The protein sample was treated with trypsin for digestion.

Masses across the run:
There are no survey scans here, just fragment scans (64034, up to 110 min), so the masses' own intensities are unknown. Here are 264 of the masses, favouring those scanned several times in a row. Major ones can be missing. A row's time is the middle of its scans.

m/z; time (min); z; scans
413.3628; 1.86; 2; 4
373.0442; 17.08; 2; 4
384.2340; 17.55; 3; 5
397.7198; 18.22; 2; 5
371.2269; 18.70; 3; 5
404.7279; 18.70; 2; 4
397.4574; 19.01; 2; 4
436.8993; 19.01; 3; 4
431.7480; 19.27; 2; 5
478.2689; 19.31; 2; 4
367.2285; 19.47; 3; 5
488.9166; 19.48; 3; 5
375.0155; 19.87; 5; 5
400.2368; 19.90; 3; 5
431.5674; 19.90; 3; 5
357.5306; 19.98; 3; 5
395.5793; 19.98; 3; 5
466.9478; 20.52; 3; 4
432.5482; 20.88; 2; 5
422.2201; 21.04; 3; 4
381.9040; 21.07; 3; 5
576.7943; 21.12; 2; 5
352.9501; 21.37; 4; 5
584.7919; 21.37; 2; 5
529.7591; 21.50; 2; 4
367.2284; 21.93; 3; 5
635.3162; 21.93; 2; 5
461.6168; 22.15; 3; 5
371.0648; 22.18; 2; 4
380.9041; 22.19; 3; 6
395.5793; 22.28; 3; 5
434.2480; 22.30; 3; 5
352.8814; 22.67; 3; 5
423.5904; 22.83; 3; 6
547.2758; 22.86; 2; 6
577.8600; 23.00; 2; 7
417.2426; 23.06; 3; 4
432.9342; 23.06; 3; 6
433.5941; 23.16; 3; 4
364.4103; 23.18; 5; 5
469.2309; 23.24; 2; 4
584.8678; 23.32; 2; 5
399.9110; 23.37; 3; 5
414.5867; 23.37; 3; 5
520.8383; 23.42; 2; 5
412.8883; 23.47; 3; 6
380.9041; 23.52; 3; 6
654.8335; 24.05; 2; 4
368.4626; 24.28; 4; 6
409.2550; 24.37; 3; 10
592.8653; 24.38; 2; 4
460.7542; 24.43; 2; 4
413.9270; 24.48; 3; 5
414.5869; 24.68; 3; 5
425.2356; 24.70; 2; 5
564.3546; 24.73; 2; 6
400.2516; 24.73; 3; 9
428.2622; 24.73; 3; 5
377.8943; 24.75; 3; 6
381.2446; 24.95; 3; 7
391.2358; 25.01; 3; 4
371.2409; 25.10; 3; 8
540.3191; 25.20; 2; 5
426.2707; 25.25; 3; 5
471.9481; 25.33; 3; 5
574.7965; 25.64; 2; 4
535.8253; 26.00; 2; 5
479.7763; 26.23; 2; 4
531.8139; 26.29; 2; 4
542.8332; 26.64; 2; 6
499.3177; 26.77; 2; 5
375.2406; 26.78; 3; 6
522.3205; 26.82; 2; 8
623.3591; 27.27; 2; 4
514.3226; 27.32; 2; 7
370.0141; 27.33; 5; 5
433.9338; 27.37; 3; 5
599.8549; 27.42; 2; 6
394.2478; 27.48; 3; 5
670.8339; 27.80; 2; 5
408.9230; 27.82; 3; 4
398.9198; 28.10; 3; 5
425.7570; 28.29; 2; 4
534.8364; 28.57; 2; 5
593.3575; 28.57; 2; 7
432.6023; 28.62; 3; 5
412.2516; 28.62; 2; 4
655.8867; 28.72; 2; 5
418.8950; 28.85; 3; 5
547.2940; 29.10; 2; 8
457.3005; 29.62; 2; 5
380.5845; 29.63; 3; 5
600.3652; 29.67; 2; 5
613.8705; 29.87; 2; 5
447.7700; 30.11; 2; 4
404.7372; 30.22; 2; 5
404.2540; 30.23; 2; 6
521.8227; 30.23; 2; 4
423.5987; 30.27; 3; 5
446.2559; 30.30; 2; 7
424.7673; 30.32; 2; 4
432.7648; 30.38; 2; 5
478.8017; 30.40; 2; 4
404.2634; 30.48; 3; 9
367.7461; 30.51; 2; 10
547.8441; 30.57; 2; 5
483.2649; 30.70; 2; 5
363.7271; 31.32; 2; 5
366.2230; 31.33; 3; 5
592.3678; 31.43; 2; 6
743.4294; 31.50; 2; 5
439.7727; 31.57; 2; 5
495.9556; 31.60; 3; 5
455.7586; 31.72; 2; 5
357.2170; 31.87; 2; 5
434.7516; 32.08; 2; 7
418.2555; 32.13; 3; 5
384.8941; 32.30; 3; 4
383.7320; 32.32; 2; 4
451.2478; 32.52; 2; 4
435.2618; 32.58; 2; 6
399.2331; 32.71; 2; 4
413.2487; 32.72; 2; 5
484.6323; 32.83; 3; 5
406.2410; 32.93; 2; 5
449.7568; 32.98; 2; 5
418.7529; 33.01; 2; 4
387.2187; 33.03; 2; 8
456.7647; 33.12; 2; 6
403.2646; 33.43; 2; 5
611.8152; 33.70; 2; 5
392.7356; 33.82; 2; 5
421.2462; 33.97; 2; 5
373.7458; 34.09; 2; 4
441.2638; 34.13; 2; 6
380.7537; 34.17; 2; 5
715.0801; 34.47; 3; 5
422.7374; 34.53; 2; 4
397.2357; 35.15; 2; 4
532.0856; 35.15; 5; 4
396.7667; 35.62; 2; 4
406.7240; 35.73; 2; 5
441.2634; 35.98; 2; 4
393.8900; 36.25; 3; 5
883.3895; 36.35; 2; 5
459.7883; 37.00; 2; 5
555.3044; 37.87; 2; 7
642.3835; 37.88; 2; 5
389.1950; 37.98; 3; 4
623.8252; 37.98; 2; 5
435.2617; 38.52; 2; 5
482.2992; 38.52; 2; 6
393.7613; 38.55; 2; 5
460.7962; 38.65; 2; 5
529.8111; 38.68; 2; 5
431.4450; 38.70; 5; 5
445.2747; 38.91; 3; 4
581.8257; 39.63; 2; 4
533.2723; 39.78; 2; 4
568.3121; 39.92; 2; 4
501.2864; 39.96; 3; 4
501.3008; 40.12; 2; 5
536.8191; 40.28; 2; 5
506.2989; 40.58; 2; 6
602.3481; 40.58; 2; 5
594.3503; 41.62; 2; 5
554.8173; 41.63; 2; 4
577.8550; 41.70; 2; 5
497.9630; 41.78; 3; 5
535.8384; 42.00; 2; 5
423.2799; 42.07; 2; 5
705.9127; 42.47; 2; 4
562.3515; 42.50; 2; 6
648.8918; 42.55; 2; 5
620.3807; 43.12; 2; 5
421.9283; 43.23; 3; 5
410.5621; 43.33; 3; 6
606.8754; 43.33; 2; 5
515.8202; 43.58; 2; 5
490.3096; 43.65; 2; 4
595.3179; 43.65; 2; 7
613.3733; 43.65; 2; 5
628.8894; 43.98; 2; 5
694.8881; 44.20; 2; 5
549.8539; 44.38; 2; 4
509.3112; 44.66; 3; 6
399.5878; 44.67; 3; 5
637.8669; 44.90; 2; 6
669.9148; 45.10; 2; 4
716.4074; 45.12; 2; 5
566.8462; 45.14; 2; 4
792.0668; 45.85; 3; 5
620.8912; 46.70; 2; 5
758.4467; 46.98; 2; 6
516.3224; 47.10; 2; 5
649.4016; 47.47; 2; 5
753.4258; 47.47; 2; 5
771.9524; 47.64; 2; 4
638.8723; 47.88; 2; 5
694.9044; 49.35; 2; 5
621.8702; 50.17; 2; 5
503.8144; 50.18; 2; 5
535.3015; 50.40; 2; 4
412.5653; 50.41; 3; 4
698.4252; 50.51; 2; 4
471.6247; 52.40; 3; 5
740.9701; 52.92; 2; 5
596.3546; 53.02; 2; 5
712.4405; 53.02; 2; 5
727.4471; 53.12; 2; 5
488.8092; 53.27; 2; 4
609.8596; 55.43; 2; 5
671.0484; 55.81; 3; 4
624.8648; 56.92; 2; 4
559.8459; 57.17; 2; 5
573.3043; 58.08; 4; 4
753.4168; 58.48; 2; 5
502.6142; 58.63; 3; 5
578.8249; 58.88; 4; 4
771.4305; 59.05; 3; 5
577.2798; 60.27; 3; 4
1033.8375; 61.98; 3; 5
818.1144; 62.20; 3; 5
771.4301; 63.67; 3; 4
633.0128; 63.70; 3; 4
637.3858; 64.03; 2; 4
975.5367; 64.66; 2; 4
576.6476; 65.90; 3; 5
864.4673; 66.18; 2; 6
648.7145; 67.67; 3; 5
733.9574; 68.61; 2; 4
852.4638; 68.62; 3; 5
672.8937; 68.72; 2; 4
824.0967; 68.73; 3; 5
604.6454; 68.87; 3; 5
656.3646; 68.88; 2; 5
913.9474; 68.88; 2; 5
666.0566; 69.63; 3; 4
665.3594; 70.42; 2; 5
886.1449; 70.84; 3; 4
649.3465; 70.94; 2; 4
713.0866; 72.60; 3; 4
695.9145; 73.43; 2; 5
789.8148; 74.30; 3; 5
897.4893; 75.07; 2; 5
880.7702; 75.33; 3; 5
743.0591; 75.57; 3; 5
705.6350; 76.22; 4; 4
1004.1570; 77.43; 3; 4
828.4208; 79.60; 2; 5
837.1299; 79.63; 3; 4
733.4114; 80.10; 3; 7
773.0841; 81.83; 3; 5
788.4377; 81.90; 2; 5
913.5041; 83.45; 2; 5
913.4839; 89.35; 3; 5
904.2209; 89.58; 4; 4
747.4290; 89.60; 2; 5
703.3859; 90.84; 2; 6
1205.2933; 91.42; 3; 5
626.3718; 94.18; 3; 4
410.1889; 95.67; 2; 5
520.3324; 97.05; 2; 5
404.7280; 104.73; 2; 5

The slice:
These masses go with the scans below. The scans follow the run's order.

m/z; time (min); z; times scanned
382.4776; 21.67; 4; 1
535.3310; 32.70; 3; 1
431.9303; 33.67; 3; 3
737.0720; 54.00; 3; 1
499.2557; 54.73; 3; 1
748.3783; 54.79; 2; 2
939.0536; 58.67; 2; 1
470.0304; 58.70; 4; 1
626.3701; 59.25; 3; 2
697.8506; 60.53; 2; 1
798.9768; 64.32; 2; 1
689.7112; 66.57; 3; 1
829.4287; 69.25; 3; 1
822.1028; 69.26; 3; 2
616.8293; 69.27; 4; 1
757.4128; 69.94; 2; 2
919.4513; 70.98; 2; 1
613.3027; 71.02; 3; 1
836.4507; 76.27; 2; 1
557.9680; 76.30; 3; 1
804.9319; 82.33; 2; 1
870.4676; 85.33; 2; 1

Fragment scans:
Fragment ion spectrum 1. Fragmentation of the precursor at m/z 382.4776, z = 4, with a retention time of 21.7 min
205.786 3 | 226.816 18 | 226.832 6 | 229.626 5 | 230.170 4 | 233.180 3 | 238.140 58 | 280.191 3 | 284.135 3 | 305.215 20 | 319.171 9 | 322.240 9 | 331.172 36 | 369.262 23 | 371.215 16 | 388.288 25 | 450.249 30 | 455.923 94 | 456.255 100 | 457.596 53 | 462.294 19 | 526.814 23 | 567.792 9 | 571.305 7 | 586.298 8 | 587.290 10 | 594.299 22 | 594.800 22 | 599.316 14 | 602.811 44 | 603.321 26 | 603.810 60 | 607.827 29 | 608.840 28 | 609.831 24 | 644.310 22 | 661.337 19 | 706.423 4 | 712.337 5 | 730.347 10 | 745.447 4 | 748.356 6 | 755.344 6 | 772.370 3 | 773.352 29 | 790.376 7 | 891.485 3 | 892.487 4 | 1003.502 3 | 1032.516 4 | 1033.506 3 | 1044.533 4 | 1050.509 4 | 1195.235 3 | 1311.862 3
Rank 1: [TMTpro]-K[TMTpro]EGESGRR, 99%
Fragment ions: 229.626 y4-NH3 2+, 238.140 y4 2+, 305.215 whole tag, 331.172 y6 2+, 369.262 b1 2+, 371.215 y3-NH3, 462.294 b3 2+, 526.814 b4 2+, 587.290 y5-NH3, 644.310 y6-NH3, 661.337 y6, 772.370 y7-H2O, 773.352 y7-NH3, 790.376 y7

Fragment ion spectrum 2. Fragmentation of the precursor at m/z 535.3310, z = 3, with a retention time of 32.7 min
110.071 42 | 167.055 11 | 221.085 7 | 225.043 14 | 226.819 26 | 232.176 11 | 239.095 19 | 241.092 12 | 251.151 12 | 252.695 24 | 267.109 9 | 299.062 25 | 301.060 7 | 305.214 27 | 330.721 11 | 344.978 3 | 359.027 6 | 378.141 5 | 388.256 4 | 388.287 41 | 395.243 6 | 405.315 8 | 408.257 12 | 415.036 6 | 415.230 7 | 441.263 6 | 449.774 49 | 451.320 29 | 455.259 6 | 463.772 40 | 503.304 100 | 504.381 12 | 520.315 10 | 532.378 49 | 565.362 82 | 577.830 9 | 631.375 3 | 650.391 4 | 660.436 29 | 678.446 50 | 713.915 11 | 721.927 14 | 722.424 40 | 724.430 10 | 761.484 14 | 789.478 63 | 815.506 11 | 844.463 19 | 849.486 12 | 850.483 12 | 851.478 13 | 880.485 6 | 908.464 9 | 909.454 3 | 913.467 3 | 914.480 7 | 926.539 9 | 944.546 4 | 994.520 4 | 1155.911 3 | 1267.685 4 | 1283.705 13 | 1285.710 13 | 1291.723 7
Rank 1: K[TMTpro]VQEHLNK[TMTpro], 85%
Fragment ions: 110.071 Imm-H, 251.151 int. HL, 267.109 int. EH, 305.214 whole tag, 330.721 b3 2+, 395.243 b4 2+, 405.315 a1, 408.257 y4 2+, 451.320 y1, 455.259 b5-NH3 2+, 463.772 b5 2+, 504.381 a2, 520.315 b6 2+, 532.378 b2, 565.362 y2, 577.830 y7-NH3 2+, 660.436 b3, 678.446 y3, 761.484 a4, 789.478 b4, 815.506 y4, 926.539 b5, 944.546 y5

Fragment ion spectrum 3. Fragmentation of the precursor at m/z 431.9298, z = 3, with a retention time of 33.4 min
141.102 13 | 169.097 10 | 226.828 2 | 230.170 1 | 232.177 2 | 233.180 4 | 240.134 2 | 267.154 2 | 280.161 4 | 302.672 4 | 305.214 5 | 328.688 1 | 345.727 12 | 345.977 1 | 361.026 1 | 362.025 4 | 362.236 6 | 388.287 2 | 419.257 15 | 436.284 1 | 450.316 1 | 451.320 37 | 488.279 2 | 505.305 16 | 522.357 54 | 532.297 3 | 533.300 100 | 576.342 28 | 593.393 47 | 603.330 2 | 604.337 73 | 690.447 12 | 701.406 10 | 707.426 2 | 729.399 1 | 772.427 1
Rank 1: [TMTpro]-GGNAPAAK[TMTpro], 99%
Fragment ions: 141.102 int. AP-CO, 169.097 int. AP, 240.134 int. APA, 305.214 whole tag, 345.727 y4 2+, 362.236 b1, 419.257 b2, 451.320 y1, 505.305 a3, 522.357 y2, 533.300 b3, 576.342 a4, 593.393 y3, 604.337 b4, 690.447 y4, 772.427 b6

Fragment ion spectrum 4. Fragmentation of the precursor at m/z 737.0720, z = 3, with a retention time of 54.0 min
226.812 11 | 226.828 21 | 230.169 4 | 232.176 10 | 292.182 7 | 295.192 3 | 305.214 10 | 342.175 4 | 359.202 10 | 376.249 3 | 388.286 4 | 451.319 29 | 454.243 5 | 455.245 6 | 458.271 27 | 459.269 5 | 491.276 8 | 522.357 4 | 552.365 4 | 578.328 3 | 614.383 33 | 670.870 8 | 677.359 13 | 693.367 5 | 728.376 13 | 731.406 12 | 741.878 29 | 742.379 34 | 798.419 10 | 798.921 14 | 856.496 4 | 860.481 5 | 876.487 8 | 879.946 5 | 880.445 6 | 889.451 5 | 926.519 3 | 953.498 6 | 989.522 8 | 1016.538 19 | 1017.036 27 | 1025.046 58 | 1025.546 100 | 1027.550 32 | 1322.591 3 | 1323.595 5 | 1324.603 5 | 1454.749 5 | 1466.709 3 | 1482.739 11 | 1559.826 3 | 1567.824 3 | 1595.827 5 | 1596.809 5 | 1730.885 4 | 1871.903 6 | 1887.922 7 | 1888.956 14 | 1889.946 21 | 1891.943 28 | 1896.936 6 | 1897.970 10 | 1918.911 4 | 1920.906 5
Rank 1: [TMTpro]-TLRENGTYNEIYK[TMTpro], 90%
Fragment ions: 305.214 whole tag, 451.319 y1, 614.383 y2, 677.359 b9 2+, 731.406 precursor-NH3 3+, 741.878 b10 2+, 742.379 b10 2+ isotope, 798.419 b11 2+, 798.921 b11 2+ isotope, 856.496 y4, 879.946 b12 2+, 880.445 b12 2+ isotope, 1454.749 a10, 1482.739 b10, 1595.827 b11

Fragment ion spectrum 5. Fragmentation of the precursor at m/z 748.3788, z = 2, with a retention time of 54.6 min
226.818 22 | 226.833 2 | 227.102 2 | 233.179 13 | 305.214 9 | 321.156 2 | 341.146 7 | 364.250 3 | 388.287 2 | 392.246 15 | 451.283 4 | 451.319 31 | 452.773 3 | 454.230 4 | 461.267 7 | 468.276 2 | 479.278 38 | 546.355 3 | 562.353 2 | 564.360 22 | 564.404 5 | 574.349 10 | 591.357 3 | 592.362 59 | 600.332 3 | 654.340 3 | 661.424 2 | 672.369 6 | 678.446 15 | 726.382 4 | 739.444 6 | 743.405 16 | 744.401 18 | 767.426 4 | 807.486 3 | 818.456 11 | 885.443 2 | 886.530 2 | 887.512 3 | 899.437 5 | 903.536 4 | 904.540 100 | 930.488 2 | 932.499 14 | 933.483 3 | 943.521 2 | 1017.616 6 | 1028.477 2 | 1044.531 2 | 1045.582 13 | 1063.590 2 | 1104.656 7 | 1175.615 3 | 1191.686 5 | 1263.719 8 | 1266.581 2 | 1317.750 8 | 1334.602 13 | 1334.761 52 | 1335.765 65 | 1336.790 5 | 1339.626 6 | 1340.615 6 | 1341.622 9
Rank 1: [TMTpro]-YEGLYNNYR, 90%
Fragment ions: 305.214 whole tag, 321.156 y2-NH3, 468.276 b1, 654.340 b3, 767.426 b4, 899.437 y7, 930.488 b5, 1028.477 y8, 1044.531 b6

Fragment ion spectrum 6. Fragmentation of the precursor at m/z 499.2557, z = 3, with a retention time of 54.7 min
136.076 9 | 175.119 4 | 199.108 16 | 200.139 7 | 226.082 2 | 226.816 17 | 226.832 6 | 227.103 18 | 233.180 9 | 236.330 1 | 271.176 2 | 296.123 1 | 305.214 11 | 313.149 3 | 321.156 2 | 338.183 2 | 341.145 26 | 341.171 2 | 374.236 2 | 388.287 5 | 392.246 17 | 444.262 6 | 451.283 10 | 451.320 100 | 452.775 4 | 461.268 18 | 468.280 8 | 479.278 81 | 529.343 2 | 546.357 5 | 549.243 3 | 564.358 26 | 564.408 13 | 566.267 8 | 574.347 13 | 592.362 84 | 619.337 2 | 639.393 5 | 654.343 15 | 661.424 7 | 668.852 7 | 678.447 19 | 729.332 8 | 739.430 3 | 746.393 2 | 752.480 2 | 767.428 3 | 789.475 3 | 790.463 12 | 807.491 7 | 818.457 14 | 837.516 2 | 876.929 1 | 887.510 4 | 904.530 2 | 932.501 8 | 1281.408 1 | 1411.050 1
Same neutral mass as scan 5, in a different charge state and at about the same time. Shared peaks include that scan's b1, b3 and b4.
Rank 1: [TMTpro]-YEGLYNNYR, 90%
Fragment ions: 136.076 Imm-Y, 175.119 y1, 305.214 whole tag, 321.156 y2-NH3, 338.183 y2, 468.280 b1, 549.243 y4-NH3, 566.267 y4, 654.343 b3, 729.332 y5, 739.430 a4, 767.428 b4

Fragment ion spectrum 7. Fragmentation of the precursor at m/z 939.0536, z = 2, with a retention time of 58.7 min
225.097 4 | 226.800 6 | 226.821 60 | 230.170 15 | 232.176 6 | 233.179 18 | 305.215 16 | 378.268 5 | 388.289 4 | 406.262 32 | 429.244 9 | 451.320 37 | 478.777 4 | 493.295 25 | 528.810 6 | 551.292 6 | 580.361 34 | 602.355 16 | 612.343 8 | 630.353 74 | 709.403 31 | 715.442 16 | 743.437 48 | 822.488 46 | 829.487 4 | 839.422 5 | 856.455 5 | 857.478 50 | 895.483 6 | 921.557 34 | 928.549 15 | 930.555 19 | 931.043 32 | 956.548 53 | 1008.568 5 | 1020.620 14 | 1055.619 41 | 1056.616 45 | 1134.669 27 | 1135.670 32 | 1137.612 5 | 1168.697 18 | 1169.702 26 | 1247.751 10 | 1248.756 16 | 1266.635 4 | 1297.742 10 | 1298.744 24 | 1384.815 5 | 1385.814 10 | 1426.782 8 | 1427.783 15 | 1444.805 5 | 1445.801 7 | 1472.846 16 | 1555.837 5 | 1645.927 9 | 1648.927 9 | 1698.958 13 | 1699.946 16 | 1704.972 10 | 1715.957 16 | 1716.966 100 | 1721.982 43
Rank 1: [TMTpro]-TSHINVVLEEK[TMTpro], 99%
Fragment ions: 225.097 int. SH, 305.215 whole tag, 378.268 a1, 406.262 b1, 429.244 b5 2+, 451.320 y1, 478.777 b6 2+, 493.295 b2, 580.361 y2, 602.355 a3, 612.343 b3-H2O, 630.353 b3, 709.403 y3, 715.442 a4, 743.437 b4, 822.488 y4, 829.487 a5, 857.478 b5, 921.557 y5, 928.549 a6, 956.548 b6, 1020.620 y6, 1055.619 b7, 1056.616 b7 isotope, 1134.669 y7, 1135.670 y7 isotope, 1168.697 b8, 1247.751 y8, 1297.742 b9, 1384.815 y9, 1426.782 b10

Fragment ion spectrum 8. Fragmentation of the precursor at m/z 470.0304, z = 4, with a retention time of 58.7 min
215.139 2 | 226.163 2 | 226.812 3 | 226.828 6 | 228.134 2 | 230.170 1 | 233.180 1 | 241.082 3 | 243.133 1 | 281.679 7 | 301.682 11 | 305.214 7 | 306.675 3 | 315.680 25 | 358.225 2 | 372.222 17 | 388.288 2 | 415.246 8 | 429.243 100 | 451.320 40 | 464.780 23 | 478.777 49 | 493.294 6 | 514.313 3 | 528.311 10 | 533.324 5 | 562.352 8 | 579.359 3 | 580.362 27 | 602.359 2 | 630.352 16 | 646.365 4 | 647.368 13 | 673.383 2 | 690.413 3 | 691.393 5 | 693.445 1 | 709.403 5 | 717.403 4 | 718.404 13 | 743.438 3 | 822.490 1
The same neutral mass as scan 7, in a different charge state and at about the same time. Shared peaks include that scan's b3, b4, b5 2+, b6 2+, y1, y2, y3 and y4.
Rank 1: [TMTpro]-TSHINVVLEEK[TMTpro], 99%
Fragment ions: 215.139 int. LE-CO, 226.163 y1 2+, 228.134 int. IN, 243.133 int. LE, 281.679 y2-H2O 2+, 305.214 whole tag, 306.675 b3-H2O 2+, 315.680 b3 2+, 372.222 b4 2+, 429.243 b5 2+, 451.320 y1, 478.777 b6 2+, 493.294 b2, 528.311 b7 2+, 562.352 y2-H2O, 580.362 y2, 602.359 a3, 630.352 b3, 691.393 y3-H2O, 709.403 y3, 743.438 b4, 822.490 y4

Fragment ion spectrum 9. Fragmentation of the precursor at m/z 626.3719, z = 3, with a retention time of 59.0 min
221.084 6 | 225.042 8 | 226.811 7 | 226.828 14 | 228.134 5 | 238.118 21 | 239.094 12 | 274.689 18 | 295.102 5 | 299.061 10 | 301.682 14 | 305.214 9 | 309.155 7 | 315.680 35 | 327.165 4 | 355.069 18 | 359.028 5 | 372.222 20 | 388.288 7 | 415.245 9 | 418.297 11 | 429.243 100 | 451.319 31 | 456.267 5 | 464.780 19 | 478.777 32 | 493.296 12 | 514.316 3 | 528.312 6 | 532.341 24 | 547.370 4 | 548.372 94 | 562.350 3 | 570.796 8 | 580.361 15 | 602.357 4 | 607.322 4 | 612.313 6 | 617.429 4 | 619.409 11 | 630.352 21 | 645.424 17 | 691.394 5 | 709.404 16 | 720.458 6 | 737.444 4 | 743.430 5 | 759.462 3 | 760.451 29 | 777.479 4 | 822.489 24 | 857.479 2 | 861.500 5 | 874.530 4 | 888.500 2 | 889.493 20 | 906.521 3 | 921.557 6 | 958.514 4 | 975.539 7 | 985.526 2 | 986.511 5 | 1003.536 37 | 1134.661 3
The same neutral mass as scan 7, in a different charge state and at about the same time. Recurring here: scan 7's b5 2+, b6 2+, y1, y2, y3, y4, y5 and y7.
Rank 1: [TMTpro]-TSHINVVLEEK[TMTpro], 99%
Fragment ions: 305.214 whole tag, 315.680 b3 2+, 372.222 b4 2+, 429.243 b5 2+, 451.319 y1, 478.777 b6 2+, 493.296 b2, 528.312 b7 2+, 562.350 y2-H2O, 580.361 y2, 602.357 a3, 630.352 b3, 691.394 y3-H2O, 709.404 y3, 743.430 b4, 822.489 y4, 857.479 b5, 921.557 y5, 1134.661 y7

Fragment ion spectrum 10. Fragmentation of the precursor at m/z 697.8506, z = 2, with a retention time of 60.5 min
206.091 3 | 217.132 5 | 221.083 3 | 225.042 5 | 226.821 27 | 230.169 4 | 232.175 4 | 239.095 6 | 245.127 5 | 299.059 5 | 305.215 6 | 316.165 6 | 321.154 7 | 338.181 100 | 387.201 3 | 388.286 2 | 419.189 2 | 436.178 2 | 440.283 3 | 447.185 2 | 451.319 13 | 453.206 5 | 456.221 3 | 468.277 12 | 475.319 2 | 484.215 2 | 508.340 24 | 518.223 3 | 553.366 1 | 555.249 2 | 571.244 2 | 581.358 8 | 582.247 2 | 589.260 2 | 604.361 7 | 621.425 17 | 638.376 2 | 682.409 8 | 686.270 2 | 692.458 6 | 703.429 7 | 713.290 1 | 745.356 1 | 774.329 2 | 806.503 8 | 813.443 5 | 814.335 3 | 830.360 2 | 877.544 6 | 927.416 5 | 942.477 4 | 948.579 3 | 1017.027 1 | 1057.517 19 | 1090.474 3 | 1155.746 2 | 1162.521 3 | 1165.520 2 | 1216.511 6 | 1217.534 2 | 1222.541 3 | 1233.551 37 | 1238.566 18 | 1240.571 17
Rank 1: [TMTpro]-YITMEDYR, 99%
Fragment ions: 305.215 whole tag, 321.154 y2-NH3, 338.181 y2, 436.178 y3-NH3, 440.283 a1, 453.206 y3, 468.277 b1, 553.366 a2, 581.358 b2, 582.247 y4, 682.409 b3, 713.290 y5, 813.443 b4, 814.335 y6, 927.416 y7, 942.477 b5, 1057.517 b6

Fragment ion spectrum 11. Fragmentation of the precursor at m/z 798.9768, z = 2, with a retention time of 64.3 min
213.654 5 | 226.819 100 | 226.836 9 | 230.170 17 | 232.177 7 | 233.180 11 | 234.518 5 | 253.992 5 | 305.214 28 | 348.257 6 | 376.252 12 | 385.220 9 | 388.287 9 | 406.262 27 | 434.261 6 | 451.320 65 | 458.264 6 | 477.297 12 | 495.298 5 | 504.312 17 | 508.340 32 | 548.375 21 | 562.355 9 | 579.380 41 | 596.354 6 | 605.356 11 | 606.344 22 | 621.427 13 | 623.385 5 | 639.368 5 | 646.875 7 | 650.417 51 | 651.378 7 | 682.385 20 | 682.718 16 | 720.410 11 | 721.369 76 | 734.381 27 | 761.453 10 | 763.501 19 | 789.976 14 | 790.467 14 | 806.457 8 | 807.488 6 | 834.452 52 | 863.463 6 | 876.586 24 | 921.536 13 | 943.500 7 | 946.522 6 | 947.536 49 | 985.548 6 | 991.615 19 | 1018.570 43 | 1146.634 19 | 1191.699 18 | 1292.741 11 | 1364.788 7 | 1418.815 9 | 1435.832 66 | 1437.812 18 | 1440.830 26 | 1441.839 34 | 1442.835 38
Rank 1: [TMTpro]-TAEDLLAQK[TMTpro], 99%
Fragment ions: 305.214 whole tag, 406.262 b1, 451.320 y1, 477.297 b2, 562.355 y2-NH3, 579.380 y2, 596.354 y8 2+, 606.344 b3, 650.417 y3, 721.369 b4, 763.501 y4, 789.976 precursor-H2O 2+, 790.467 precursor-NH3 2+, 806.457 a5, 834.452 b5, 876.586 y5, 947.536 b6, 991.615 y6, 1018.570 b7, 1146.634 b8, 1191.699 y8

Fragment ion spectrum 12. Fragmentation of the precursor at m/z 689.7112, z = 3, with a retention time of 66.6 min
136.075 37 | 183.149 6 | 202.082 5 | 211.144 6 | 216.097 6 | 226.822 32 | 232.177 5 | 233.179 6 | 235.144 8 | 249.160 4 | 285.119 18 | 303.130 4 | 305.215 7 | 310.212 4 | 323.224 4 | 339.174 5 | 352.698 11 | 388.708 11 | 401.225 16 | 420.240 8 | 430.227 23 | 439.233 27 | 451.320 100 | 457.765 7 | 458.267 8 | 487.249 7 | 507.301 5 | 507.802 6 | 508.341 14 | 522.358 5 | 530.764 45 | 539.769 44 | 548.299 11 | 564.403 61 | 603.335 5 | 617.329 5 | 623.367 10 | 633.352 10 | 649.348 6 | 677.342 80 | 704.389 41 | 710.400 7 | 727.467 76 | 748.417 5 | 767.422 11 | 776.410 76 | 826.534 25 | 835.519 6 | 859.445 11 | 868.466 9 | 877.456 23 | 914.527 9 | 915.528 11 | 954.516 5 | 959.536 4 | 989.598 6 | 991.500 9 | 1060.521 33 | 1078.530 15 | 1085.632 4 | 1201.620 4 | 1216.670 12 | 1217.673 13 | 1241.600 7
Rank 1: [TMTpro]-DAGEVTNSYVYIK[TMTpro], 99%
Fragment ions: 136.075 Imm-Y, 202.082 int. NS, 216.097 int. TN, 285.119 int. TNS-H2O, 303.130 int. TNS, 305.215 whole tag, 420.240 b1, 451.320 y1, 548.299 b3, 564.403 y2, 649.348 a4, 677.342 b4, 727.467 y3, 748.417 a5, 776.410 b5, 826.534 y4, 859.445 b6-H2O, 877.456 b6, 989.598 y5, 991.500 b7, 1060.521 b8-H2O, 1078.530 b8, 1241.600 b9

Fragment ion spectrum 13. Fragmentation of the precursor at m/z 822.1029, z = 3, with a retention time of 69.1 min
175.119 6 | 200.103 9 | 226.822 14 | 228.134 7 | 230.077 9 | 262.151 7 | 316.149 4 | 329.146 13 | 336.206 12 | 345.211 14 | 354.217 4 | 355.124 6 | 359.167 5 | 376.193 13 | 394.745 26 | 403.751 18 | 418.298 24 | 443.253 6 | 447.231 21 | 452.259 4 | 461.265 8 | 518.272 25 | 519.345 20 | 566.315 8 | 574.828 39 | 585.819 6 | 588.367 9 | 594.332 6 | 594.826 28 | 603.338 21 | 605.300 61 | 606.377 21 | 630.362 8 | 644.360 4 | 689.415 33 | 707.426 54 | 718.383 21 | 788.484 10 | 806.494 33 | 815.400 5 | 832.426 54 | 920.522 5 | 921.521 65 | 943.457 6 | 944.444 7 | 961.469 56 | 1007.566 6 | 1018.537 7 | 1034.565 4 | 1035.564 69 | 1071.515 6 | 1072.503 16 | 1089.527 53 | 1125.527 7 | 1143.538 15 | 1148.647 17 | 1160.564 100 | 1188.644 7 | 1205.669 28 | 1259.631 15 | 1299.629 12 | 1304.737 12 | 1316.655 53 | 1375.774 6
Rank 1: [TMTpro]-LTSTVDNLGVAQENLSAANSR, 99%
Fragment ions: 175.119 y1, 200.103 int. AQ, 228.134 int. NL, 230.077 int. DN, 262.151 y2, 316.149 int. TVD, 329.146 int. VDN, 359.167 y3-NH3, 376.193 y3, 418.298 b1, 447.231 y4, 518.272 y5, 519.345 b2, 588.367 b3-H2O, 605.300 y6, 606.377 b3, 689.415 b4-H2O, 707.426 b4, 718.383 y7, 788.484 b5-H2O, 806.494 b5, 815.400 y8-NH3, 832.426 y8, 921.521 b6, 943.457 y9-H2O, 944.444 y9-NH3, 961.469 y9, 1007.566 a7, 1018.537 b7-NH3, 1035.564 b7, 1071.515 y10-H2O, 1072.503 y10-NH3, 1089.527 y10, 1143.538 y11-NH3, 1148.647 b8, 1160.564 y11, 1188.644 b9-NH3, 1205.669 b9, 1259.631 y12, 1299.629 y13-NH3, 1304.737 b10, 1316.655 y13, 1375.774 b11

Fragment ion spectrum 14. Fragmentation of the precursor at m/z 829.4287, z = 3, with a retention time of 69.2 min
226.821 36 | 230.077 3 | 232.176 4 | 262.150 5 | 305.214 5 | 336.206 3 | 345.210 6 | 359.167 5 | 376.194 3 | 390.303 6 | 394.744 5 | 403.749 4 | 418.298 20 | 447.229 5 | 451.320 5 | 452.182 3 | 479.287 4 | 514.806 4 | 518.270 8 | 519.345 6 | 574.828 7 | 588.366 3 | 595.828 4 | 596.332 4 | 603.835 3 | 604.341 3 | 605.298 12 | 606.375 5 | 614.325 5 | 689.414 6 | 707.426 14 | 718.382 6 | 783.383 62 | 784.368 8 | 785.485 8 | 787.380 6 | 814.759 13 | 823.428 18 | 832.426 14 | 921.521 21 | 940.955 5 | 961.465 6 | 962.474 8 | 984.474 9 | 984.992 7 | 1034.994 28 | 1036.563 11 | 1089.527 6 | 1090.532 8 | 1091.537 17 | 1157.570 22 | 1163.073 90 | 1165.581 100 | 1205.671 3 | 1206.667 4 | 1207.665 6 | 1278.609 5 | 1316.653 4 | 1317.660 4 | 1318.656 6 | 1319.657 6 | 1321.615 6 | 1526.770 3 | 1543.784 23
Against scan 13, this peptide measures about 21.98 Da heavier. The peaks in common include scan 13's y4, y5, y6, y7, y8, y9, y10 and y13.
Rank 1: [TMTpro]-LTSTVDNLGVAQENLSAANSR with a sodium ion in place of a proton (+21.982 Da) (unlocalised), 90%
Fragment ions: 262.150 y2, 305.214 whole tag, 359.167 y3-NH3, 376.194 y3, 390.303 a1, 418.298 b1, 447.229 y4, 518.270 y5, 519.345 b2, 588.366 b3-H2O, 605.298 y6, 606.375 b3, 689.414 b4-H2O, 707.426 b4, 718.382 y7, 823.428 precursor-H2O 3+, 832.426 y8, 940.955 y18 2+, 961.465 y9, 984.474 y19 2+, 1034.994 y20 2+, 1089.527 y10, 1090.532 y10 isotope, 1316.653 y13, 1317.660 y13 isotope, 1543.784 y15

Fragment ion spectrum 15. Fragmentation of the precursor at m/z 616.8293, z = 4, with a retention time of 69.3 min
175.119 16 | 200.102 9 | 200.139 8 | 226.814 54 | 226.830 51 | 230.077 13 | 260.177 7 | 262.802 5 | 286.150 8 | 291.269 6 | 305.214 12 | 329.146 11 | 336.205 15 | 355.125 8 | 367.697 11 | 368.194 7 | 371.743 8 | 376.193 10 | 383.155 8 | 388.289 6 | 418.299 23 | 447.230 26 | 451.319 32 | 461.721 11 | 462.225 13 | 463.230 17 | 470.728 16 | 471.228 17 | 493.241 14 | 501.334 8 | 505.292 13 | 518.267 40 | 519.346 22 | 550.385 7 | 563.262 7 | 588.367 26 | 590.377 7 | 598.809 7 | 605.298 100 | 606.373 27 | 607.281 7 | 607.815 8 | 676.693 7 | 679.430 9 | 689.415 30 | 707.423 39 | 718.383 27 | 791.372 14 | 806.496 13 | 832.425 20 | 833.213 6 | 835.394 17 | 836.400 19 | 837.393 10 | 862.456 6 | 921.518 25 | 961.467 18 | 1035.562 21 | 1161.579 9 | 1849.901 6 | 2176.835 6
Same neutral mass as scan 13, at another charge and at about the same time. Shared peaks include that scan's y1, y3, y4, y5, y6, y7, y8 and y9.
Rank 1: [TMTpro]-LTSTVDNLGVAQENLSAANSR, 99%
Fragment ions: 175.119 y1, 200.102 int. AQ, 230.077 int. DN, 305.214 whole tag, 329.146 int. VDN, 376.193 y3, 418.299 b1, 447.230 y4, 501.334 b2-H2O, 518.267 y5, 519.346 b2, 588.367 b3-H2O, 605.298 y6, 606.373 b3, 679.430 a4, 689.415 b4-H2O, 707.423 b4, 718.383 y7, 806.496 b5, 832.425 y8, 921.518 b6, 961.467 y9, 1035.562 b7

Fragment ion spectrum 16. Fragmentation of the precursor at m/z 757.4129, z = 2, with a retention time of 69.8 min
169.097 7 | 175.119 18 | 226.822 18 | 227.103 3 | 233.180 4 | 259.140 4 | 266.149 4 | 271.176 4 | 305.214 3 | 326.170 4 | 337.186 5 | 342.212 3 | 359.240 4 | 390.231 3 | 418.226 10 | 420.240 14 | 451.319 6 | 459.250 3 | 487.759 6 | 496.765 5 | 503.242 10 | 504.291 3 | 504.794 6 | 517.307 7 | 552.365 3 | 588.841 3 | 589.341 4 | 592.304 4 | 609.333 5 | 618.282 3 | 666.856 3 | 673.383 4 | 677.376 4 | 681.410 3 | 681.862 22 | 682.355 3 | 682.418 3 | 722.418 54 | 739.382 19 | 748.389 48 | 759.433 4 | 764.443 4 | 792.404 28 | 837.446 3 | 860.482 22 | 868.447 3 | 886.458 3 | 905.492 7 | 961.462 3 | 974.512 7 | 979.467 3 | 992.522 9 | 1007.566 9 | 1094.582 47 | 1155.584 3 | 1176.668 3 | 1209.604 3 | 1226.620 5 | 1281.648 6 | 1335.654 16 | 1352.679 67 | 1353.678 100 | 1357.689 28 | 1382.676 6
Rank 1: [TMTpro]-DSGLDISYALR, 99%
Fragment ions: 175.119 y1, 271.176 y2-NH3, 305.214 whole tag, 342.212 y3-NH3, 359.240 y3, 420.240 b1, 504.291 y4-H2O, 592.304 y5-NH3, 609.333 y5, 677.376 b4, 722.418 y6, 792.404 b5, 837.446 y7, 905.492 b6, 974.512 b7-H2O, 992.522 b7, 1094.582 y10, 1155.584 b8, 1226.620 b9

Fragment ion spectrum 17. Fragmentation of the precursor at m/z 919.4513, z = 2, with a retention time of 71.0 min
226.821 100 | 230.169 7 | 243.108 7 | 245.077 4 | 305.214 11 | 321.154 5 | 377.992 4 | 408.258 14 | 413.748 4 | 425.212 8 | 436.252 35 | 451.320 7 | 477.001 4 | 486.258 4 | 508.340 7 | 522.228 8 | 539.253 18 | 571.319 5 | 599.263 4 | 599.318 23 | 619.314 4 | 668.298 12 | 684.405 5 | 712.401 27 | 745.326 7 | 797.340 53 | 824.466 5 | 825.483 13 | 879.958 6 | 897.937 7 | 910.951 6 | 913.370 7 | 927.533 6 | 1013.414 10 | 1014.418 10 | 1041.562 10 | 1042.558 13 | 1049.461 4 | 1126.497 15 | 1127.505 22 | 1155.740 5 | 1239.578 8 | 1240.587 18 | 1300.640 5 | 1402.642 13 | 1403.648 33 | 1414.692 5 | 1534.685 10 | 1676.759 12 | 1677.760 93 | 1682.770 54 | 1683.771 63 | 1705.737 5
Rank 1: [TMTpro]-MYILTDEENSYR, 99%
Fragment ions: 305.214 whole tag, 321.154 y2-NH3, 408.258 a1, 425.212 y3, 436.252 b1, 522.228 y4-NH3, 539.253 y4, 571.319 a2, 599.318 b2, 668.298 y5, 684.405 a3, 712.401 b3, 797.340 y6, 825.483 b4, 1013.414 y8, 1014.418 y8 isotope, 1041.562 b6, 1126.497 y9, 1239.578 y10, 1402.642 y11

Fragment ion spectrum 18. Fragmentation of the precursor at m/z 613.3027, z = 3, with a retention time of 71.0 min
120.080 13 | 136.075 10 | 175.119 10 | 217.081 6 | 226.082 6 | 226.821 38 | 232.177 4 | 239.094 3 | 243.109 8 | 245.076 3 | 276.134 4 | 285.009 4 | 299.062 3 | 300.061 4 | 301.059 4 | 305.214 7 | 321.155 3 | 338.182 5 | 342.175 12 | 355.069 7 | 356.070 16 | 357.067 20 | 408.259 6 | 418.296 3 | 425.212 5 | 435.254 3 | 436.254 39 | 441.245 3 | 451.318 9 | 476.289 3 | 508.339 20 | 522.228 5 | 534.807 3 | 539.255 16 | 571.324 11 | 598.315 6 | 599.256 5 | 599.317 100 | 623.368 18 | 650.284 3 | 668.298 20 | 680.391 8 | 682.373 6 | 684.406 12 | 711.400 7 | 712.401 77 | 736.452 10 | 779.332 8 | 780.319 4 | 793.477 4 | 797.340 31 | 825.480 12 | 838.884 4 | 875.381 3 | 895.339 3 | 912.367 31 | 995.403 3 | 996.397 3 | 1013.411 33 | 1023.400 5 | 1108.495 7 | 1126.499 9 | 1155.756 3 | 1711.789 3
The same neutral mass as scan 17, at another charge and at about the same time. Shared peaks include scan 17's b3, b4, y3, y4, y5, y6, y8 and y9.
Rank 1: [TMTpro]-MYILTDEENSYR, 99%
Fragment ions: 136.075 Imm-Y, 175.119 y1, 217.081 int. TD, 245.076 int. DE, 305.214 whole tag, 321.155 y2-NH3, 338.182 y2, 408.259 a1, 425.212 y3, 436.254 b1, 522.228 y4-NH3, 539.255 y4, 571.324 a2, 599.317 b2, 650.284 y5-H2O, 668.298 y5, 684.406 a3, 712.401 b3, 779.332 y6-H2O, 780.319 y6-NH3, 797.340 y6, 825.480 b4, 895.339 y7-NH3, 912.367 y7, 995.403 y8-H2O, 1013.411 y8, 1108.495 y9-H2O, 1126.499 y9

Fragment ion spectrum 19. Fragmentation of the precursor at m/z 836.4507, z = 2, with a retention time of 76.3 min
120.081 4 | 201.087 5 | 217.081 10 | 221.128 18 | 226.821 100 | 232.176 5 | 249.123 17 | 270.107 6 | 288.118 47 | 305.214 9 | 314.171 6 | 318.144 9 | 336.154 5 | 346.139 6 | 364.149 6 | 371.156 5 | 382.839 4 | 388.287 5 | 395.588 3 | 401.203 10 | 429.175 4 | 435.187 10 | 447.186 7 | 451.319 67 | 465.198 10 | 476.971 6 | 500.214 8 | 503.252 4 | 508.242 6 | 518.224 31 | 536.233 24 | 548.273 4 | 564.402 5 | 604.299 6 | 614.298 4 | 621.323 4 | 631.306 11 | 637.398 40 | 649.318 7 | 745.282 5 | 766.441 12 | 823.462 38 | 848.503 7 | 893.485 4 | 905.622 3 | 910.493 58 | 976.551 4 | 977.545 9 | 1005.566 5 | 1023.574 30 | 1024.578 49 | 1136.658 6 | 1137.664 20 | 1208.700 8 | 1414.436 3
Rank 1: TFSEAIISGEWK[TMTpro], 99%
Fragment ions: 120.081 Imm-F, 201.087 int. EA, 217.081 int. SE, 221.128 a2, 249.123 b2, 270.107 int. SEA-H2O, 288.118 int. SEA, 305.214 whole tag, 314.171 int. EAI, 318.144 b3-H2O, 336.154 b3, 346.139 int. FSE-H2O, 364.149 int. FSE, 401.203 int. SEAI, 435.187 int. FSEA, 447.186 b4-H2O, 451.319 y1, 465.198 b4, 508.242 a5, 518.224 b5-H2O, 536.233 b5, 621.323 a6, 631.306 b6-H2O, 637.398 y2, 649.318 b6, 766.441 y3, 823.462 y4, 910.493 y5, 1005.566 y6-H2O, 1023.574 y6, 1136.658 y7

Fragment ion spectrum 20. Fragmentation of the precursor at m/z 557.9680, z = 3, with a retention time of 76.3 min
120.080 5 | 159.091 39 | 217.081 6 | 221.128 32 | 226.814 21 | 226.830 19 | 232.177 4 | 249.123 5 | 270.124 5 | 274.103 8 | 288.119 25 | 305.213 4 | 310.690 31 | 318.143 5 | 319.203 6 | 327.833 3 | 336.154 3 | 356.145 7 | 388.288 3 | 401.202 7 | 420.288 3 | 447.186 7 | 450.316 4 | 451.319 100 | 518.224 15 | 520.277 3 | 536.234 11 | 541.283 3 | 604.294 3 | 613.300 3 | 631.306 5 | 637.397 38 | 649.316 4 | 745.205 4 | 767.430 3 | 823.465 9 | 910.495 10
The same neutral mass as scan 19, in a different charge state and at about the same time. Recurring here: that scan's b2, b3, b5, b6, y1, y2, y4 and y5.
Rank 1: TFSEAIISGEWK[TMTpro], 99%
Fragment ions: 120.080 Imm-F, 159.091 Imm-W, 217.081 int. SE, 221.128 a2, 249.123 b2, 274.103 int. SGE, 288.119 int. SEA, 305.213 whole tag, 310.690 y2-NH3 2+, 318.143 b3-H2O, 319.203 y2 2+, 336.154 b3, 401.202 int. SEAI, 447.186 b4-H2O, 451.319 y1, 518.224 b5-H2O, 536.234 b5, 631.306 b6-H2O, 637.397 y2, 649.316 b6, 823.465 y4, 910.495 y5

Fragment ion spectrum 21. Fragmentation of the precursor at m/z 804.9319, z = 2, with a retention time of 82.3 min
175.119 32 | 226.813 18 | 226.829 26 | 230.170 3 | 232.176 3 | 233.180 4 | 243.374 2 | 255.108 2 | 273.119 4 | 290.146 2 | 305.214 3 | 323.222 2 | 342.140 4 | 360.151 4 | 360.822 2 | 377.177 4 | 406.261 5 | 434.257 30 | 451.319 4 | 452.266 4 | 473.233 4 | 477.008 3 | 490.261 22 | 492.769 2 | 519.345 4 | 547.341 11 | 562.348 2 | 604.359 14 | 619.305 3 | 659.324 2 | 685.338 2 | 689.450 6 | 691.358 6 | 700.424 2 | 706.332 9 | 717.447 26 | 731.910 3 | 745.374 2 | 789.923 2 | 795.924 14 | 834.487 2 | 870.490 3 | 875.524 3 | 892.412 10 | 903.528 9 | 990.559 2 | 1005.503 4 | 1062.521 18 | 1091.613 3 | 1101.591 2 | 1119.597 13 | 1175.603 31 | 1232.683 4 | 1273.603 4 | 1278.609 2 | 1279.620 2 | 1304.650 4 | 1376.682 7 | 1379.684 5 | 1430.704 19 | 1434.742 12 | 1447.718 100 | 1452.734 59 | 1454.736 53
Rank 1: [TMTpro]-ELGLWSELSDR, 99%
Fragment ions: 175.119 y1, 273.119 y2-NH3, 290.146 y2, 305.214 whole tag, 360.151 y3-NH3, 377.177 y3, 406.261 a1, 434.257 b1, 473.233 y4-NH3, 490.261 y4, 519.345 a2, 547.341 b2, 604.359 b3, 619.305 y5, 689.450 a4, 706.332 y6, 717.447 b4, 795.924 precursor-H2O 2+, 875.524 a5, 892.412 y7, 903.528 b5, 990.559 b6, 1005.503 y8, 1062.521 y9, 1101.591 b7-H2O, 1119.597 b7, 1175.603 y10, 1232.683 b8, 1434.742 b10

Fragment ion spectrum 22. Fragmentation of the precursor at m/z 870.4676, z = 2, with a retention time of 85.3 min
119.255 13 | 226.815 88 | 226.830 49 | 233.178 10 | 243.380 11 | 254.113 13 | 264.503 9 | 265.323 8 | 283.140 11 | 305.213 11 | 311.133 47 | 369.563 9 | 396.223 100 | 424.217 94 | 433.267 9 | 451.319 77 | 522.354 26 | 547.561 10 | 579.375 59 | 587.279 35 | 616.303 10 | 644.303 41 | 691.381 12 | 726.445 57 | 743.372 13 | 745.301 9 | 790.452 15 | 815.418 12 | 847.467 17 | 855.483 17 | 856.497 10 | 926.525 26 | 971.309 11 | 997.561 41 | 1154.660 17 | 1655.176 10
Rank 1: unassigned

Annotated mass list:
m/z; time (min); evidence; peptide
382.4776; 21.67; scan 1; [TMTpro]-K[TMTpro]EGESGRR
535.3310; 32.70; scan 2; K[TMTpro]VQEHLNK[TMTpro]
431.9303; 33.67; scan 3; [TMTpro]-GGNAPAAK[TMTpro]
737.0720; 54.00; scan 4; [TMTpro]-TLRENGTYNEIYK[TMTpro]
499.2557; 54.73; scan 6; [TMTpro]-YEGLYNNYR
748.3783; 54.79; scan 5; [TMTpro]-YEGLYNNYR
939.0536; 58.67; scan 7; [TMTpro]-TSHINVVLEEK[TMTpro]
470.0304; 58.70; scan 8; [TMTpro]-TSHINVVLEEK[TMTpro]
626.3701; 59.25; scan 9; [TMTpro]-TSHINVVLEEK[TMTpro]
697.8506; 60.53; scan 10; [TMTpro]-YITMEDYR
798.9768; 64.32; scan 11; [TMTpro]-TAEDLLAQK[TMTpro]
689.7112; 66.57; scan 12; [TMTpro]-DAGEVTNSYVYIK[TMTpro]
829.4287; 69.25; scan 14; [TMTpro]-LTSTVDNLGVAQENLSAANSR and a sodium ion in place of a proton (+21.982 Da), position not fixed by the fragments
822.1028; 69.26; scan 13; [TMTpro]-LTSTVDNLGVAQENLSAANSR
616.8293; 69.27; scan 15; [TMTpro]-LTSTVDNLGVAQENLSAANSR
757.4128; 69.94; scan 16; [TMTpro]-DSGLDISYALR
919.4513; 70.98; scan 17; [TMTpro]-MYILTDEENSYR
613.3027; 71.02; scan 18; [TMTpro]-MYILTDEENSYR
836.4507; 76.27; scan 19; TFSEAIISGEWK[TMTpro]
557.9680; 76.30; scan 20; TFSEAIISGEWK[TMTpro]
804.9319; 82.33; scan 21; [TMTpro]-ELGLWSELSDR
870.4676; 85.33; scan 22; unknown